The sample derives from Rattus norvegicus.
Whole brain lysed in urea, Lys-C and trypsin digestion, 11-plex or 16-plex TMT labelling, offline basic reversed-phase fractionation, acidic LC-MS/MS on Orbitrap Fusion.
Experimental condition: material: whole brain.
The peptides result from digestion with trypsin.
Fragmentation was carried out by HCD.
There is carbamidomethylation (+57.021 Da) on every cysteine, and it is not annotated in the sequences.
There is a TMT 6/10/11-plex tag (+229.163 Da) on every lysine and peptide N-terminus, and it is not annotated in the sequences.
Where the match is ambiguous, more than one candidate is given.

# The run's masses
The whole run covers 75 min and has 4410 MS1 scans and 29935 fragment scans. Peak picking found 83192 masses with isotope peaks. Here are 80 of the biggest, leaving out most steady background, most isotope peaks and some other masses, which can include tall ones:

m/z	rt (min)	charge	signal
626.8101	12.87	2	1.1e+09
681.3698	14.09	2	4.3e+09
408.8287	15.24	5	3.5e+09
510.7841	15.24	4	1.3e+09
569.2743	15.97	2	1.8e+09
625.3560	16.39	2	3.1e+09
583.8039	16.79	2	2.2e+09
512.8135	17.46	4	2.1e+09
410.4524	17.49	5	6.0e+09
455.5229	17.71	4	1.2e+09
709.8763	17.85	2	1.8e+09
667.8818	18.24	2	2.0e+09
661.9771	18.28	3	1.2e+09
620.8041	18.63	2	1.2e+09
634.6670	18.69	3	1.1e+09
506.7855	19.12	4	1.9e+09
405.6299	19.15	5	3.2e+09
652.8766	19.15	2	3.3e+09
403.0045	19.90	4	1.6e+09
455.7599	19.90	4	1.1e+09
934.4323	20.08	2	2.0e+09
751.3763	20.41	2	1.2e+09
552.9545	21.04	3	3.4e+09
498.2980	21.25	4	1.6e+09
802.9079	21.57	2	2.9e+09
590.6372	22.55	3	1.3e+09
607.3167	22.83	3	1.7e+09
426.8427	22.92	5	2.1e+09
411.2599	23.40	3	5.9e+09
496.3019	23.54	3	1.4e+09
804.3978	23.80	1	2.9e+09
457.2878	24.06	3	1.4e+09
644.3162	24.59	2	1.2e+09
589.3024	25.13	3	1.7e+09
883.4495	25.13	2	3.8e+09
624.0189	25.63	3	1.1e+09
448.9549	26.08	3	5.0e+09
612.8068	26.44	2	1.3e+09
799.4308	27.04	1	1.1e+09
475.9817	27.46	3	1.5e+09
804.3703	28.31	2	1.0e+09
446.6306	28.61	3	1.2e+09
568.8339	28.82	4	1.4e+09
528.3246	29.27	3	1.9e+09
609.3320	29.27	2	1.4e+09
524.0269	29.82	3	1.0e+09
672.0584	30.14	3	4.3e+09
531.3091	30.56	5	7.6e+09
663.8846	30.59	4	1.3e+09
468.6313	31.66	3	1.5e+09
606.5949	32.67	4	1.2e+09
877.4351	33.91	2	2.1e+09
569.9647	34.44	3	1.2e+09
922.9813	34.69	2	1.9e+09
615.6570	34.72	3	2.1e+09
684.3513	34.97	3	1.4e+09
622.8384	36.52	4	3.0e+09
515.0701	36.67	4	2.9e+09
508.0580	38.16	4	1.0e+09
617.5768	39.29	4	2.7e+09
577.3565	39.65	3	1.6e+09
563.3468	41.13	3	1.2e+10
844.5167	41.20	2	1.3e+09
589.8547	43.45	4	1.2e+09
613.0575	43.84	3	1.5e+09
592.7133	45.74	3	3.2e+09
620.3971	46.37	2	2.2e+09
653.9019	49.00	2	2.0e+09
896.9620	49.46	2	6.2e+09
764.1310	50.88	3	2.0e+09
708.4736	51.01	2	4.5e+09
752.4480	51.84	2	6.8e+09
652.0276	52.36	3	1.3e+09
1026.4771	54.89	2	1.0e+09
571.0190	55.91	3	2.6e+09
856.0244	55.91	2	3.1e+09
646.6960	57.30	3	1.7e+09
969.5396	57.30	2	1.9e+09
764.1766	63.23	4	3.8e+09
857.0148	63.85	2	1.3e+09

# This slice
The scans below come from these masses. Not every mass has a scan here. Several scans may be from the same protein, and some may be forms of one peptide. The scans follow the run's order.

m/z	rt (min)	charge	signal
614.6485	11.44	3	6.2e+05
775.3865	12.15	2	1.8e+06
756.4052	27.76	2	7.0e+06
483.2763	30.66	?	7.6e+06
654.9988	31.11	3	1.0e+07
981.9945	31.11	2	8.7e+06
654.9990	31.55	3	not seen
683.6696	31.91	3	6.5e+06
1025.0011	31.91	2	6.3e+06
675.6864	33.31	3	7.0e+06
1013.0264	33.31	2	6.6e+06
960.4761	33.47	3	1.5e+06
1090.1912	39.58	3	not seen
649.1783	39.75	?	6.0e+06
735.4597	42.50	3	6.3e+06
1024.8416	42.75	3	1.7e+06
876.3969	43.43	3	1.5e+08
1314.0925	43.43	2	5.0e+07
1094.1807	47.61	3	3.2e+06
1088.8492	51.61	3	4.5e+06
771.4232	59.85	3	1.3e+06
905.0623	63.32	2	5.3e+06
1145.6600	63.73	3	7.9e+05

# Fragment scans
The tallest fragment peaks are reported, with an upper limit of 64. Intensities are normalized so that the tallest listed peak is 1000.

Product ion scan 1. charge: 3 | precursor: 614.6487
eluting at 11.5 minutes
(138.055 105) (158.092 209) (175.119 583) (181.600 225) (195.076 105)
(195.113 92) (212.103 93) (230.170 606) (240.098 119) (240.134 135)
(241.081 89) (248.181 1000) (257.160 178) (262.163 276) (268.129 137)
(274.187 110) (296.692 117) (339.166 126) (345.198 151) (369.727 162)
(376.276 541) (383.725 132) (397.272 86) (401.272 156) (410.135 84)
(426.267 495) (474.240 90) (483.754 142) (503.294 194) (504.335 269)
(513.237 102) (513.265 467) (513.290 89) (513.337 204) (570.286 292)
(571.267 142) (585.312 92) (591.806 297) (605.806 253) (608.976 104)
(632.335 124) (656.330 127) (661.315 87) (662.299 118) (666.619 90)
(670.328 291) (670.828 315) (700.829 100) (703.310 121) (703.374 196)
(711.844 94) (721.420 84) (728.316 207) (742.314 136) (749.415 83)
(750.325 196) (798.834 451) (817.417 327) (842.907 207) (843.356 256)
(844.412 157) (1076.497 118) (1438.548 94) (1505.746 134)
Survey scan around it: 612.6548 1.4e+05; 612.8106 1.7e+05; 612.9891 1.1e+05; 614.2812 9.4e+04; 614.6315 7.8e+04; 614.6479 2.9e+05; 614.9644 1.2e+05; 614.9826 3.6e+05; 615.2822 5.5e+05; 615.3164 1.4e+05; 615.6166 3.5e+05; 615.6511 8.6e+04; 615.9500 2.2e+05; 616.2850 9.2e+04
Peak annotations:
mz,ion
175.12,y1
274.19,y2
503.29,y4
632.34,y5
703.37,y6
817.42,y7
1076.50,y10
383.73,b5^2+
513.27,b8^2+
570.29,b9^2+
605.81,b10^2+
670.33,b11^2+
158.09,y1-NH3
257.16,y2-NH3
426.27,b2-NH3
262.16,b3-NH3^2+
749.42,b5-NH3
661.32,b11-H2O^2+
711.84,b12-H2O^2+
608.98,p-NH3^3+
230.17,whole tag
670.83,b11^2+ iso1
Leading candidate: GRPPESGDNAETQVR
Certainty: confident

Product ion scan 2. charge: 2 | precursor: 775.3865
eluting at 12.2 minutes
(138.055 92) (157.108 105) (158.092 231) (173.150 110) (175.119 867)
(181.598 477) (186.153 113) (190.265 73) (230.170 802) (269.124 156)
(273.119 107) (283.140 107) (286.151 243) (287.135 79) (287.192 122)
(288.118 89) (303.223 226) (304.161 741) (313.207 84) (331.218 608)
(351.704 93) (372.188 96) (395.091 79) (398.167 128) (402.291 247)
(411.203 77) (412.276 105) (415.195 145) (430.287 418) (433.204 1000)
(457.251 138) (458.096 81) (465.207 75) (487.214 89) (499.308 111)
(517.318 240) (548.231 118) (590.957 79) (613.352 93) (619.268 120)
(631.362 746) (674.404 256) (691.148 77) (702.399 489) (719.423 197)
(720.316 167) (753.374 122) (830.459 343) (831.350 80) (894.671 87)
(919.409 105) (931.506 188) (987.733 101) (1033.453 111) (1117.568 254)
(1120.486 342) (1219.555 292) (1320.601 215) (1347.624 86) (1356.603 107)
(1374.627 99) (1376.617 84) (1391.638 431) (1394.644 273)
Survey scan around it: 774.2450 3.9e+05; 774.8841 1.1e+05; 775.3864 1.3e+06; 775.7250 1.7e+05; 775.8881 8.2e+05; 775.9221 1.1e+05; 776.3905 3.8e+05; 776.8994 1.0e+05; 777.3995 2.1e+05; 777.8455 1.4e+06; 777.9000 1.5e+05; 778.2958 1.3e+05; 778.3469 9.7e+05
Peak annotations:
mz,ion
175.12,y1
304.16,y2
433.20,y3
548.23,y4
619.27,y5
720.32,y6
919.41,y8
1033.45,y9
1120.49,y10
1219.56,y11
331.22,b1
430.29,b2
517.32,b3
631.36,b4
702.40,b5
830.46,b6
931.51,b7
1117.57,b9
157.11,y1-H2O
158.09,y1-NH3
286.15,y2-H2O
287.14,y2-NH3
415.20,y3-H2O
831.35,y7-NH3
412.28,b2-H2O
499.31,b3-H2O
613.35,b4-H2O
303.22,a1
402.29,a2
674.40,a5
273.12,internal SNA
288.12,internal TAD
372.19,internal VSNA
230.17,whole tag
Leading candidate: TVSNAQTADEER
Certainty: confident

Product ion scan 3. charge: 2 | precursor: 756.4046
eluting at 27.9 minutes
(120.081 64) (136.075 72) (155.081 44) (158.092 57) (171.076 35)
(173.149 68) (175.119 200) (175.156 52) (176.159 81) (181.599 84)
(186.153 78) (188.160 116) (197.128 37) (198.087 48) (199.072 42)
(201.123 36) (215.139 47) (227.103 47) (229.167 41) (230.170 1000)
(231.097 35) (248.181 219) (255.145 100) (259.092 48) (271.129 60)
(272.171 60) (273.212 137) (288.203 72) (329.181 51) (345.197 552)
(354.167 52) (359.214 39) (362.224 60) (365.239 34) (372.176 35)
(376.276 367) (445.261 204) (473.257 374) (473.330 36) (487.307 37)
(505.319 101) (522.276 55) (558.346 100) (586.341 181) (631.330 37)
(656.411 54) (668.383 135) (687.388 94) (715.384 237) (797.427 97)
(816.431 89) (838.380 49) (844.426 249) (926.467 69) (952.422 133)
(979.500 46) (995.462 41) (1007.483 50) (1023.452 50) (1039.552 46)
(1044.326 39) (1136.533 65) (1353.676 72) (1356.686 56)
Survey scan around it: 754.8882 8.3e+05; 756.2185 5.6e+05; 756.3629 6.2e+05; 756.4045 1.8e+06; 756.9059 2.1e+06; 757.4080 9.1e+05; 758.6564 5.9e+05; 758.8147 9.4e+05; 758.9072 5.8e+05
Peak annotations:
mz,ion
376.28,y1
505.32,y2
668.38,y3
797.43,y4
926.47,y5
1039.55,y6
345.20,b1
473.26,b2
586.34,b3
715.38,b4
844.43,b5
1007.48,b6
1136.53,b7
487.31,y2-H2O
445.26,a2
558.35,a3
687.39,a4
816.43,a5
979.50,a6
231.10,internal EE-CO
259.09,internal EE
354.17,internal LEE-H2O
372.18,internal LEE
136.08,Y immonium
230.17,whole tag
Leading candidate: DQLEEYEK
Certainty: confident

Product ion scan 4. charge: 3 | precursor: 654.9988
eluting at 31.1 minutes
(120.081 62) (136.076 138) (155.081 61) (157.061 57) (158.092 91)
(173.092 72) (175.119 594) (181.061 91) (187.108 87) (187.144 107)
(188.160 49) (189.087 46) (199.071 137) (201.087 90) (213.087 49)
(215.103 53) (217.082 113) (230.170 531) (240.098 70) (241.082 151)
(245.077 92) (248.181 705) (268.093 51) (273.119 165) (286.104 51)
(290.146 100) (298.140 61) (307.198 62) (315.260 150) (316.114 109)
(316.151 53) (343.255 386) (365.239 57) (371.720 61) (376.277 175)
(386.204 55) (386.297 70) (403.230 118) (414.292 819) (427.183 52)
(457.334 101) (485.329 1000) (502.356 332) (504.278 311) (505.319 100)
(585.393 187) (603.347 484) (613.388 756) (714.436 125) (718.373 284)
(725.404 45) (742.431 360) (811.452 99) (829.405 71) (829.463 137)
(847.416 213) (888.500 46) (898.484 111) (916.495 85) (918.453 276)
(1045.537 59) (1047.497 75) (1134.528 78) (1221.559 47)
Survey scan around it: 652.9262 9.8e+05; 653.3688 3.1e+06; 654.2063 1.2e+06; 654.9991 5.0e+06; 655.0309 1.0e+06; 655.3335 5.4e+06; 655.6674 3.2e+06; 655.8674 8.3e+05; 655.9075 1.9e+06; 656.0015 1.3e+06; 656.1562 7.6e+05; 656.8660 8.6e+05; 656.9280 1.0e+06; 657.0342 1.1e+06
Peak annotations:
mz,ion
175.12,y1
290.15,y2
403.23,y3
504.28,y4
603.35,y5
718.37,y6
847.42,y7
918.45,y8
1047.50,y9
1134.53,y10
1221.56,y11
343.26,b1
414.29,b2
485.33,b3
613.39,b4
742.43,b5
829.46,b6
916.50,b7
1045.54,b8
158.09,y1-NH3
273.12,y2-NH3
386.20,y3-NH3
829.41,y7-H2O
725.40,b5-NH3
811.45,b6-H2O
898.48,b7-H2O
315.26,a1
386.30,a2
457.33,a3
585.39,a4
714.44,a5
888.50,a7
173.09,internal EA-CO
187.11,internal DV-CO
189.09,internal ES-CO
199.07,internal ES-H2O
201.09,internal EA
215.10,internal DV
217.08,internal ES
245.08,internal ED
298.14,internal DVT-H2O
316.11,internal AED
316.15,internal DVT
230.17,whole tag
Leading candidate: LAAQESSEAEDVTIDR
Certainty: confident

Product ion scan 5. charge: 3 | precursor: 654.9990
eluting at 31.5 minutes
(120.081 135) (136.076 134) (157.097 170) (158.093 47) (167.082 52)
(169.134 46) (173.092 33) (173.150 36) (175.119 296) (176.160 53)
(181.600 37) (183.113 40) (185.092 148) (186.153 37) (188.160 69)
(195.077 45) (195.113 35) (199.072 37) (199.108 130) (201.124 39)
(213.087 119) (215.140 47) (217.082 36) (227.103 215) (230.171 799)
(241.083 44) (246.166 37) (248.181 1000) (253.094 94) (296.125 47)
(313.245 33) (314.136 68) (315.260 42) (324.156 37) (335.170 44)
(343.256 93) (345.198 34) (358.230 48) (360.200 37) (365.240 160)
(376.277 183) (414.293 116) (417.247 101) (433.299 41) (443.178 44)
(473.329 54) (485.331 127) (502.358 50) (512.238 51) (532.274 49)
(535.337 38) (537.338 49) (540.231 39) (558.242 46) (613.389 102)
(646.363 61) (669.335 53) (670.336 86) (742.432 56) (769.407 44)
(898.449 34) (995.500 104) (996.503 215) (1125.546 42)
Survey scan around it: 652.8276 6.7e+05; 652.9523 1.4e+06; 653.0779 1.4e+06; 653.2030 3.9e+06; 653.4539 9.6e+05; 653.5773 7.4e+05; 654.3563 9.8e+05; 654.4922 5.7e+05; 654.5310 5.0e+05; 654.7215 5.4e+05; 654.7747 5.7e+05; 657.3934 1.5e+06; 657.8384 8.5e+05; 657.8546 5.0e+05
The same precursor as scan 4 and at about the same time. The peaks in common include scan 4's b1, b2, b3, b4, b5 and y1.
Peak annotations:
mz,ion
175.12,y1
343.26,b1
414.29,b2
485.33,b3
613.39,b4
742.43,b5
158.09,y1-NH3
315.26,a1
230.17,whole tag
Leading candidate: LAAQESSEAEDVTIDR
Certainty: fairly confident

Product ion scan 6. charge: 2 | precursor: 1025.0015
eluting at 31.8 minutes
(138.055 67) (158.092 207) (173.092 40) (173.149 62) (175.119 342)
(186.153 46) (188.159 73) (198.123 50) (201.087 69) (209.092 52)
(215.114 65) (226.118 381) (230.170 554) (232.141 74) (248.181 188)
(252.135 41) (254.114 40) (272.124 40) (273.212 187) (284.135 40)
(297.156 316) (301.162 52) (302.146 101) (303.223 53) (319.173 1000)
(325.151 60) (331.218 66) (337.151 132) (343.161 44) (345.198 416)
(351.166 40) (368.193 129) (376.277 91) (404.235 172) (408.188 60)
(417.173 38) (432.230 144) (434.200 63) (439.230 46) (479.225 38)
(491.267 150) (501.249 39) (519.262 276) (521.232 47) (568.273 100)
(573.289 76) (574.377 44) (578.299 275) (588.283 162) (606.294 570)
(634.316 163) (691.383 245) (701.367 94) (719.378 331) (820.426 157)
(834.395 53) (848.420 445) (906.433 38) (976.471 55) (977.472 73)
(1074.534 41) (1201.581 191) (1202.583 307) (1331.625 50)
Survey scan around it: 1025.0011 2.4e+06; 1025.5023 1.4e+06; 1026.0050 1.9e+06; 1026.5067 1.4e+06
Peak annotations:
mz,ion
175.12,y1
232.14,y2
319.17,y3
434.20,y4
521.23,y5
634.32,y6
834.40,y8
976.47,y10
1201.58,y12
345.20,b1
432.23,b2
519.26,b3
606.29,b4
719.38,b5
848.42,b6
158.09,y1-NH3
215.11,y2-NH3
301.16,y3-H2O
302.15,y3-NH3
417.17,y4-NH3
501.25,b3-H2O
588.28,b4-H2O
701.37,b5-H2O
404.24,a2
491.27,a3
578.30,a4
691.38,a5
820.43,a6
173.09,internal AE-CO
198.12,internal PQ-CO
201.09,internal AE
226.12,internal PQ
254.11,internal AAE-H2O
272.12,internal AAE
297.16,internal PQA
343.16,internal AAAE
368.19,internal PQAA
439.23,internal PQAAA
568.27,internal PQAAAE
230.17,whole tag
Leading candidate: DSSSLEPQAAAELSDSGR
Certainty: confident

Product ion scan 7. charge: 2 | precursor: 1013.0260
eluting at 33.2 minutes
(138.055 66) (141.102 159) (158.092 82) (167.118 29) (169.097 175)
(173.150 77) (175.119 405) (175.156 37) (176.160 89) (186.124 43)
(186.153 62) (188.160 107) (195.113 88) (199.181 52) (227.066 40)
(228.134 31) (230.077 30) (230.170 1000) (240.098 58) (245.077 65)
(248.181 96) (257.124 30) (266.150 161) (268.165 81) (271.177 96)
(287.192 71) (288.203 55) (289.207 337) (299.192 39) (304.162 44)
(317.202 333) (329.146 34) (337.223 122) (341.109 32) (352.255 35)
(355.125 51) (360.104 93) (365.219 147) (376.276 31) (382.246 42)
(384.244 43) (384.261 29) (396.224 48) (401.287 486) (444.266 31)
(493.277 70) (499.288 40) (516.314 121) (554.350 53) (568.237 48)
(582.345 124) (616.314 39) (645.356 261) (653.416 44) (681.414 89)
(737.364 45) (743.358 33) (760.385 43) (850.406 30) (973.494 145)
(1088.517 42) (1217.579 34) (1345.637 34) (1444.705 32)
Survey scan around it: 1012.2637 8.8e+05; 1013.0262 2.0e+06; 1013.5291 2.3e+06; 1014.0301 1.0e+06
Peak annotations:
mz,ion
175.12,y1
288.20,y2
401.29,y3
516.31,y4
645.36,y5
760.39,y6
973.49,y8
1088.52,y9
317.20,b1
582.35,b4
681.41,b5
158.09,y1-NH3
271.18,y2-NH3
384.26,y3-NH3
499.29,y4-NH3
743.36,y6-NH3
289.21,a1
554.35,a4
653.42,a5
141.10,internal PA-CO
167.12,internal PP-CO
169.10,internal PA
195.11,internal PP
227.07,internal DE-H2O
228.13,internal VQ
230.08,internal DN
245.08,internal DE
257.12,internal QQ
266.15,internal PPA
268.17,internal PAV
329.15,internal DNV
360.10,internal DED
365.22,internal PPAV
396.22,internal PAVQ
493.28,internal PPAVQ
230.17,whole tag
Leading candidate: SPPAVQQDNVDEDLIR
Certainty: confident

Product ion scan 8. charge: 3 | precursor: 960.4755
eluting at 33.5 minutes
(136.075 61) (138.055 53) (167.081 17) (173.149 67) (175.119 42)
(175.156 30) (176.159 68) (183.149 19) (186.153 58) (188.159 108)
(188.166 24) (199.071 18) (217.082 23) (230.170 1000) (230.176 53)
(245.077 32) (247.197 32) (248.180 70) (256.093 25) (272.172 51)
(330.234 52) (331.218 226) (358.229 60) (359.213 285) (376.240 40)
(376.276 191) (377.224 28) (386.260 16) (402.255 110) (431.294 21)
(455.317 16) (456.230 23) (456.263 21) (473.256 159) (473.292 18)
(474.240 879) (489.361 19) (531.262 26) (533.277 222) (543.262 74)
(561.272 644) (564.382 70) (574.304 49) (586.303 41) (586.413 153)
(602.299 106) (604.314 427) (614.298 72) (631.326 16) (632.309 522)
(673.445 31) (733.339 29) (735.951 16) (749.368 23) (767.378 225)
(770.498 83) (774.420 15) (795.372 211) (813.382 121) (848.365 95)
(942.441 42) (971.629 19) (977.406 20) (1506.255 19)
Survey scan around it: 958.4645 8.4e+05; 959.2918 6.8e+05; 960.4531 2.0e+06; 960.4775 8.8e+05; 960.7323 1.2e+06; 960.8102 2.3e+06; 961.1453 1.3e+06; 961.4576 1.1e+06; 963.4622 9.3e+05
Peak annotations:
mz,ion
376.28,y1
489.36,y2
586.41,y3
673.45,y4
770.50,y5
564.38,y6^2+
735.95,y9^2+
358.23,b1
473.26,b2
602.30,b3
733.34,b4
848.37,b5
977.41,b6
456.23,b2-NH3
330.23,a1
574.30,a3
230.17,whole tag
Leading candidate: QDEMDESDDDLDDKPSPIK
Certainty: confident

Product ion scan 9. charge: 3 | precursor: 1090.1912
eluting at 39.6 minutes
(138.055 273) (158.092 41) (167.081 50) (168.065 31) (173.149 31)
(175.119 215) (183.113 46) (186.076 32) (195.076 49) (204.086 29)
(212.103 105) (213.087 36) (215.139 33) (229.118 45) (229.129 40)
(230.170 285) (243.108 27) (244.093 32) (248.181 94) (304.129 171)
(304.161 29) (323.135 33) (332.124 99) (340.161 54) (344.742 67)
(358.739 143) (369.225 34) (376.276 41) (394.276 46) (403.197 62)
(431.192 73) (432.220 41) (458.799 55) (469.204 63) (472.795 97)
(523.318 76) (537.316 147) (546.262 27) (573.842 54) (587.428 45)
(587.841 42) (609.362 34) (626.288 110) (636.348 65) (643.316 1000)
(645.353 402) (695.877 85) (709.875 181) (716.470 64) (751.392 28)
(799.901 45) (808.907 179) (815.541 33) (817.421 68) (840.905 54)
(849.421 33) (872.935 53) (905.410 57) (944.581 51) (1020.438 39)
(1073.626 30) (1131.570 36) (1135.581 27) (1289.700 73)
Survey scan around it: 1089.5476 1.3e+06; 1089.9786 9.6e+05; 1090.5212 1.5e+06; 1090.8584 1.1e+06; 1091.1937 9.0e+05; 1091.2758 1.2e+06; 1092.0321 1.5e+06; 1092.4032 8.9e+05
Peak annotations:
mz,ion
175.12,y1
304.16,y2
432.22,y3
546.26,y4
643.32,y5
905.41,y7
1020.44,y8
587.43,b1
716.47,b2
358.74,b2^2+
815.54,b3
944.58,b4
472.80,b4^2+
1073.63,b5
537.32,b5^2+
587.84,b6^2+
1289.70,b7
645.35,b7^2+
709.88,b8^2+
840.91,b10^2+
158.09,y1-NH3
626.29,y5-NH3
636.35,b7-H2O^2+
212.10,internal PN
213.09,internal DP
229.12,internal EV
243.11,internal NQ
244.09,internal DQ
340.16,internal PNQ
469.20,internal PNQE
230.17,whole tag
Leading candidate: KEVEETDEM[Oxidation]DQVELVDFDPNQER
Certainty: confident

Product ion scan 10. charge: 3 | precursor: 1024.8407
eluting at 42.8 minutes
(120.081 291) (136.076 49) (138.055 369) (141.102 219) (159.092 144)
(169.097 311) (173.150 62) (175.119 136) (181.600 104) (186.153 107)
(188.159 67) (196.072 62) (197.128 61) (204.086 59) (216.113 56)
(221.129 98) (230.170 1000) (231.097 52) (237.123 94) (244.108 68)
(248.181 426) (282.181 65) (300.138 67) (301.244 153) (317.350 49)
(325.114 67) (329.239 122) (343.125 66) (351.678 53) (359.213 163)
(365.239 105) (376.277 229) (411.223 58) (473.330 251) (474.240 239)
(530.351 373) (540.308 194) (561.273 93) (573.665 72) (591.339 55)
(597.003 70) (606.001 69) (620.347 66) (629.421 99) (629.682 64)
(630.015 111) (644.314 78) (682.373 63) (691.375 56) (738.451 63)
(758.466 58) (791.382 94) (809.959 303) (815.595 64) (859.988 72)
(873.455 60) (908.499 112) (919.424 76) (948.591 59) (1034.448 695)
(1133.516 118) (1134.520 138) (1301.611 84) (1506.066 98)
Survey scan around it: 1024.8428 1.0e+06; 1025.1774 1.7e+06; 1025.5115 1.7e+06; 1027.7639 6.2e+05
Peak annotations:
mz,ion
376.28,y1
473.33,y2
530.35,y3
629.42,y4
758.47,y5
359.21,b1
474.24,b2
561.27,b3
919.42,b6
1034.45,b7
1133.52,b8
1301.61,b10
644.31,b4-H2O
282.18,internal PAL
300.14,internal PAM
411.22,internal PALE
230.17,whole tag
1134.52,b8 iso1
Leading candidate: EDSTQEDVPAMPALENAGTEEVGPK
Certainty: confident

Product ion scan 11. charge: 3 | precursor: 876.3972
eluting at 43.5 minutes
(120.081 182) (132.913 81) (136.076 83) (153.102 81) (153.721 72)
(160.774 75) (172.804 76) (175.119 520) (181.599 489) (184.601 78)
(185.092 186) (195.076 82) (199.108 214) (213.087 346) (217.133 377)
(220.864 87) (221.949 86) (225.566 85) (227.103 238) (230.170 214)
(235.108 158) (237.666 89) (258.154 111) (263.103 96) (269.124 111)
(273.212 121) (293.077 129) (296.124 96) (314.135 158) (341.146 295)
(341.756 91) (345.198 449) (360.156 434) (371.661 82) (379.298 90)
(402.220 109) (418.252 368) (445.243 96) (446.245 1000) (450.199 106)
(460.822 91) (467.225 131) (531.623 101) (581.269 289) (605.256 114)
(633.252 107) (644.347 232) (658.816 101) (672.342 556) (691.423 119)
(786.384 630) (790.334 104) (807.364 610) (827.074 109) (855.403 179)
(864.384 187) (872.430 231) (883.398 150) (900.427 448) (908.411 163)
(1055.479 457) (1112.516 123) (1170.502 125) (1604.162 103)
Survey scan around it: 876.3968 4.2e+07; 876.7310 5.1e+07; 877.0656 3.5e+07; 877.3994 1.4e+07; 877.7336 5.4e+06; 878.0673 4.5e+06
Peak annotations:
mz,ion
175.12,y1
467.23,y3
581.27,y4
807.36,y6
908.41,y7
1055.48,y8
1170.50,y9
864.38,y14^2+
345.20,b1
446.25,b2
672.34,b4
786.38,b5
900.43,b6
1112.52,b8
450.20,y3-NH3
790.33,y6-NH3
883.40,b6-NH3
418.25,a2
644.35,a4
872.43,a6
185.09,internal PD-CO
199.11,internal TP
213.09,internal PD
227.10,internal PE
235.11,internal FD-CO
263.10,internal FD
296.12,internal PDT-H2O
314.14,internal PDT
341.15,internal PEN
360.16,internal PFD
633.25,internal PENYE
120.08,F immonium
136.08,Y immonium
230.17,whole tag
Leading candidate: DTPENNPDTPFDFTPENYER
Certainty: confident

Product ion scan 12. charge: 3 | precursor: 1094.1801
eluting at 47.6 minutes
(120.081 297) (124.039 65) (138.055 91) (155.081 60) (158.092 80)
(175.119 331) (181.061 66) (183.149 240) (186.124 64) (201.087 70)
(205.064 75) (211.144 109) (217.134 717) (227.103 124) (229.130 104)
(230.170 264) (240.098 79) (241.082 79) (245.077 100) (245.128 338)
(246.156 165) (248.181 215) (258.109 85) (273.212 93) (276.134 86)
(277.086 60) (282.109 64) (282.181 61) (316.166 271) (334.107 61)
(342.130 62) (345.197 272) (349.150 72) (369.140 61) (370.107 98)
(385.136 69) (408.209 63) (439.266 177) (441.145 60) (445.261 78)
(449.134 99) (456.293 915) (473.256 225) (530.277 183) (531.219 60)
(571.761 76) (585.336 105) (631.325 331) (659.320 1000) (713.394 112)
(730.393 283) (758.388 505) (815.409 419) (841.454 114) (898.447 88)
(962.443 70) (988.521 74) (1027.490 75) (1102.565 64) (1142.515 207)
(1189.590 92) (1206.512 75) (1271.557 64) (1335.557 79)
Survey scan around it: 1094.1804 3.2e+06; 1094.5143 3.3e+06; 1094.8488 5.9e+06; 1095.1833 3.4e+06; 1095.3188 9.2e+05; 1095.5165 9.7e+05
Peak annotations:
mz,ion
175.12,y1
246.16,y2
456.29,y4
585.34,y5
713.39,y6
841.45,y7
988.52,y8
1102.57,y9
1189.59,y10
345.20,b1
473.26,b2
530.28,b3
659.32,b4
758.39,b5
815.41,b6
962.44,b7
1206.51,b9
1335.56,b10
158.09,y1-NH3
229.13,y2-NH3
439.27,y4-NH3
898.45,b7-CH4SO
1027.49,b8-CH4SO
1142.52,b9-CH4SO
1271.56,b10-CH4SO
445.26,a2
631.33,a4
730.39,a5
183.15,internal PI-CO
201.09,internal AE
205.06,internal GM[Oxidation]
211.14,internal PI
217.13,internal PF-CO
227.10,internal EP
240.10,internal QE-H2O
245.08,internal ED
245.13,internal PF
258.11,internal QE
276.13,internal FQ
277.09,internal M[Oxidation]E
282.18,internal PIA
316.17,internal PFA
334.11,internal GM[Oxidation]E
342.13,internal DEP
349.15,internal SNF
449.13,internal GM[Oxidation]ED
120.08,F immonium
230.17,whole tag
Leading candidate: DQGEVGM[Oxidation]EDEPFALGAEASNFQQEPIAR
Certainty: confident

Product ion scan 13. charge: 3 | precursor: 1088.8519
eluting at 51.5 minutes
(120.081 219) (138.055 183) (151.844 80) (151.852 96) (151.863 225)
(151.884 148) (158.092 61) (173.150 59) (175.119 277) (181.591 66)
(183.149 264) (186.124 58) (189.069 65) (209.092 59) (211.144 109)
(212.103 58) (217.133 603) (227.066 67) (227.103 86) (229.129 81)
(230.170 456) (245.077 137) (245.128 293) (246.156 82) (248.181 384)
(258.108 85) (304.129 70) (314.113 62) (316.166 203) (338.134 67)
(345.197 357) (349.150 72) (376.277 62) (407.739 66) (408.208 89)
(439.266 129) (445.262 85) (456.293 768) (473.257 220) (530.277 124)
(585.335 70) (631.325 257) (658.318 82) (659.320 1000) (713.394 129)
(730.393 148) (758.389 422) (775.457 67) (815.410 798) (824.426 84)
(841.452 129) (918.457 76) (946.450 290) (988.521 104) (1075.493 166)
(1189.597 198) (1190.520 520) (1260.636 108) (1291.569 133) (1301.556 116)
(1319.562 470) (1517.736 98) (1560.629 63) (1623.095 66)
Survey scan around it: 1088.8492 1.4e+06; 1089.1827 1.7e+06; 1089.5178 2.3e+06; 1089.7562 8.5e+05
Compared with scan 12, this peptide measures about 15.98 Da lighter. Recurring here: scan 12's y1, y2, y4, y5, y6, y7, y8 and y10. Moved by the same mass: scan 12's b7 to 946.45, b9 to 1190.52, b10 to 1319.56.
Peak annotations:
mz,ion
175.12,y1
246.16,y2
456.29,y4
585.34,y5
713.39,y6
841.45,y7
988.52,y8
1189.60,y10
1260.64,y11
1517.74,y14
345.20,b1
473.26,b2
530.28,b3
659.32,b4
758.39,b5
815.41,b6
946.45,b7
1075.49,b8
1190.52,b9
1319.56,b10
158.09,y1-NH3
229.13,y2-NH3
439.27,y4-NH3
824.43,y7-NH3
1301.56,b10-H2O
445.26,a2
631.33,a4
730.39,a5
918.46,a7
1291.57,a10
183.15,internal PI-CO
189.07,internal GM
209.09,internal EP-H2O
211.14,internal PI
217.13,internal PF-CO
227.07,internal ED-H2O
227.10,internal EP
245.08,internal ED
245.13,internal PF
258.11,internal QE
316.17,internal PFA
349.15,internal SNF
120.08,F immonium
230.17,whole tag
Leading candidate: DQGEVGMEDEPFALGAEASNFQQEPIAR
Certainty: confident

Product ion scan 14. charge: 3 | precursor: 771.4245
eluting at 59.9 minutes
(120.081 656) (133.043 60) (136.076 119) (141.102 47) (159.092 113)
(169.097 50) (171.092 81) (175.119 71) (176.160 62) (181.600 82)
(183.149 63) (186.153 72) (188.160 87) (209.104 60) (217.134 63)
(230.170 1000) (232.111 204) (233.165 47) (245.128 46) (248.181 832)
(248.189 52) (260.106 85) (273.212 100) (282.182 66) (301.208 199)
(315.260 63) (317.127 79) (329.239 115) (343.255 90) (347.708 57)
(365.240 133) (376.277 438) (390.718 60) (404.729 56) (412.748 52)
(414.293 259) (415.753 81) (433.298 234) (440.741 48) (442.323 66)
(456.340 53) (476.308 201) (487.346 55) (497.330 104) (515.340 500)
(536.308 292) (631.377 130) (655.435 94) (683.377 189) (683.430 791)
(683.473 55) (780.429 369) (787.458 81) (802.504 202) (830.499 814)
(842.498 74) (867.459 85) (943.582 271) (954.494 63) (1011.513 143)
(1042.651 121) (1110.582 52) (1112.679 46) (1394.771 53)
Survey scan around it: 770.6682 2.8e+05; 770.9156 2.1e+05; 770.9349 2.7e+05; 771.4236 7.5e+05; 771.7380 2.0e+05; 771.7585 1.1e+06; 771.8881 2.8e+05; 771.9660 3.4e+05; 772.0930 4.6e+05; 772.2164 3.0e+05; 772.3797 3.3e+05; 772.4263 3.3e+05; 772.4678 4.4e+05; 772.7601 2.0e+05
Peak annotations:
mz,ion
376.28,y1
536.31,y2
683.38,y3
780.43,y4
390.72,y4^2+
867.46,y5
954.49,y6
1011.51,y7
1110.58,y8
301.21,b1
414.29,b2
515.34,b3
683.43,b5
830.50,b6
943.58,b7
1042.65,b8
497.33,b3-H2O
273.21,a1
487.35,a3
655.44,a5
802.50,a6
141.10,internal PA-CO
169.10,internal PA
217.13,internal PF-CO
232.11,internal VC-CO
245.13,internal PF
260.11,internal VC
317.13,internal CVG
120.08,F immonium
133.04,C(cam) immonium
230.17,whole tag
Leading candidate: ALTPAFLVCVGSSPFCK
Certainty: confident

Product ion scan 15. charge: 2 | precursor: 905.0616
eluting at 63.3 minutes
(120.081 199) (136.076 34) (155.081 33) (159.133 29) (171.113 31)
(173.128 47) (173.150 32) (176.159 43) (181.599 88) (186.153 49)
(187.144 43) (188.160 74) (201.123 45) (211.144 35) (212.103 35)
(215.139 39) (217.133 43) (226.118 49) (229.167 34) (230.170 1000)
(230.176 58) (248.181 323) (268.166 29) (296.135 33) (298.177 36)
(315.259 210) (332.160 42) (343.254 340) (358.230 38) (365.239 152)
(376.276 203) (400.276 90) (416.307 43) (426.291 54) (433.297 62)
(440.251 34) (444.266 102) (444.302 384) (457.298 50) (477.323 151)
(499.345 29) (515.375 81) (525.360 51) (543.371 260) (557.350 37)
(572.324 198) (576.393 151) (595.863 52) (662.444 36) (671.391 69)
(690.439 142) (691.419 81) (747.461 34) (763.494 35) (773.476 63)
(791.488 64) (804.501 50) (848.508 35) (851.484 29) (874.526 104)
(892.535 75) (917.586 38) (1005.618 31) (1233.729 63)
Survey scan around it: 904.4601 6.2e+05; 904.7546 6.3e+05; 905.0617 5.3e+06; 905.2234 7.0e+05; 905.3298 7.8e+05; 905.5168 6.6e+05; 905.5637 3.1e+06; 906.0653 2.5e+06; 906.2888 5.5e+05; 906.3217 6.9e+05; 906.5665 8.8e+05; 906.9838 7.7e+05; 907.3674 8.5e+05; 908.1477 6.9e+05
Peak annotations:
mz,ion
376.28,y1
477.32,y2
576.39,y3
691.42,y4
804.50,y5
917.59,y6
343.25,b1
444.30,b2
543.37,b3
690.44,b4
791.49,b5
892.54,b6
1005.62,b7
1233.73,b9
426.29,b2-H2O
525.36,b3-H2O
773.48,b5-H2O
874.53,b6-H2O
315.26,a1
416.31,a2
515.38,a3
662.44,a4
763.49,a5
173.13,internal TV-CO
187.14,internal TL-CO
201.12,internal TV
215.14,internal TL
120.08,F immonium
230.17,whole tag
Leading candidate: LTVFTTLIDVTK
Certainty: confident

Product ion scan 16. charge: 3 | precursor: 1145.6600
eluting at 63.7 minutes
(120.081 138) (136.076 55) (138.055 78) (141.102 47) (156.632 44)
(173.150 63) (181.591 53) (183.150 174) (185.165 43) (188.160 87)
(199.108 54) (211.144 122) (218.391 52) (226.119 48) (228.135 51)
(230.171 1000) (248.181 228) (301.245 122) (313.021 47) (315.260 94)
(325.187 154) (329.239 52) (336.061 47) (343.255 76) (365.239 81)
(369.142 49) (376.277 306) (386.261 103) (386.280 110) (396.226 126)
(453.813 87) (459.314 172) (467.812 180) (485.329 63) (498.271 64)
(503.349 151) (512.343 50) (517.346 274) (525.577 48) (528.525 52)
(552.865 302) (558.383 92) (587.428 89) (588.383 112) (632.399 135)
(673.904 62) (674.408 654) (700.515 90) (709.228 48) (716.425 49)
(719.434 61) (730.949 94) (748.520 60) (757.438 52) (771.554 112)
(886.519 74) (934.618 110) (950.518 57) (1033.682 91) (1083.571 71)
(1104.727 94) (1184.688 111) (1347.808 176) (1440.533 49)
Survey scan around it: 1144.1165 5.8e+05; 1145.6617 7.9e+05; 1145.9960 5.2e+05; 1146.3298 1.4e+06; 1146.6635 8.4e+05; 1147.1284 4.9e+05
Peak annotations:
mz,ion
376.28,y1
950.52,y6
587.43,b1
700.52,b2
771.55,b3
386.28,b3^2+
934.62,b4
467.81,b4^2+
1033.68,b5
517.35,b5^2+
1104.73,b6
552.87,b6^2+
588.38,b7^2+
1347.81,b9
674.41,b9^2+
730.95,b10^2+
459.31,y2-CH4SO
558.38,y3-CH4SO
886.52,y6-CH4SO
1184.69,y10-CH4SO
228.14,internal IGG
325.19,internal PIN
396.23,internal APIN
120.08,F immonium
136.08,Y immonium
230.17,whole tag
Leading candidate: KLAYVAAGDLAPINAFIGGLAAQEVM[Oxidation]K
Certainty: fairly confident

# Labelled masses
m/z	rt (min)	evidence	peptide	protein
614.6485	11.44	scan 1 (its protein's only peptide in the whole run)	GRPPESGDNAETQVR	Armh4 (rests on one peptide)
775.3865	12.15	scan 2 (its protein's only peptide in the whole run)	TVSNAQTADEER	Mchr1 (rests on one peptide)
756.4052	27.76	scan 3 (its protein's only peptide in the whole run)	DQLEEYEK	Ylpm1 (rests on one peptide)
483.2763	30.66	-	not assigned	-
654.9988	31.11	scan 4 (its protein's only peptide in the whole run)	LAAQESSEAEDVTIDR	Washc2 (rests on one peptide)
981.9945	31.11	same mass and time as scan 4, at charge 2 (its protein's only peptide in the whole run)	LAAQESSEAEDVTIDR	Washc2 (rests on one peptide)
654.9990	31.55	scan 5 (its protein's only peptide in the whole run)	LAAQESSEAEDVTIDR	Washc2 (rests on one peptide)
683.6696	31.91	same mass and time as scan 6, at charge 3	DSSSLEPQAAAELSDSGR	Ube2o
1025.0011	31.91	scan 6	DSSSLEPQAAAELSDSGR	Ube2o
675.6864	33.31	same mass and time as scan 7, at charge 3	SPPAVQQDNVDEDLIR	Uba1
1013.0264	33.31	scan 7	SPPAVQQDNVDEDLIR	Uba1
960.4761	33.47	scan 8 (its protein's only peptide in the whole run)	QDEMDESDDDLDDKPSPIK	Asap1 (rests on one peptide)
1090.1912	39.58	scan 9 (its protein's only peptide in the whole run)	KEVEETDEM[Oxidation]DQVELVDFDPNQER	Dnaja1 (rests on one peptide)
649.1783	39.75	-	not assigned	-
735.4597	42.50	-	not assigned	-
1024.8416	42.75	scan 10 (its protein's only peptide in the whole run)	EDSTQEDVPAMPALENAGTEEVGPK	Trappc12 (rests on one peptide)
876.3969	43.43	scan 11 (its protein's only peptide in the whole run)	DTPENNPDTPFDFTPENYER	Ndufv2 (rests on one peptide)
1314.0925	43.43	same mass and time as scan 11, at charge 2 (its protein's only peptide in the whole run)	DTPENNPDTPFDFTPENYER	Ndufv2 (rests on one peptide)
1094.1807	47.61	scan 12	DQGEVGM[Oxidation]EDEPFALGAEASNFQQEPIAR	Synpo
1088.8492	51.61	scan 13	DQGEVGMEDEPFALGAEASNFQQEPIAR	Synpo
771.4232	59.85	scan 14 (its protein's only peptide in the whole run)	ALTPAFLVCVGSSPFCK	Ttc4 (rests on one peptide)
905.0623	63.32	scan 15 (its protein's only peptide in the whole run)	LTVFTTLIDVTK	Asah1 (rests on one peptide)
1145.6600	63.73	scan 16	KLAYVAAGDLAPINAFIGGLAAQEVM[Oxidation]K	Uba1

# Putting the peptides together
- Scans 7 and 16: 2 peptides of Ubiquitin-like modifier-activating enzyme 1 (Uba1, Q5U300). These scans cover residues 369-411 of its 1058 residues.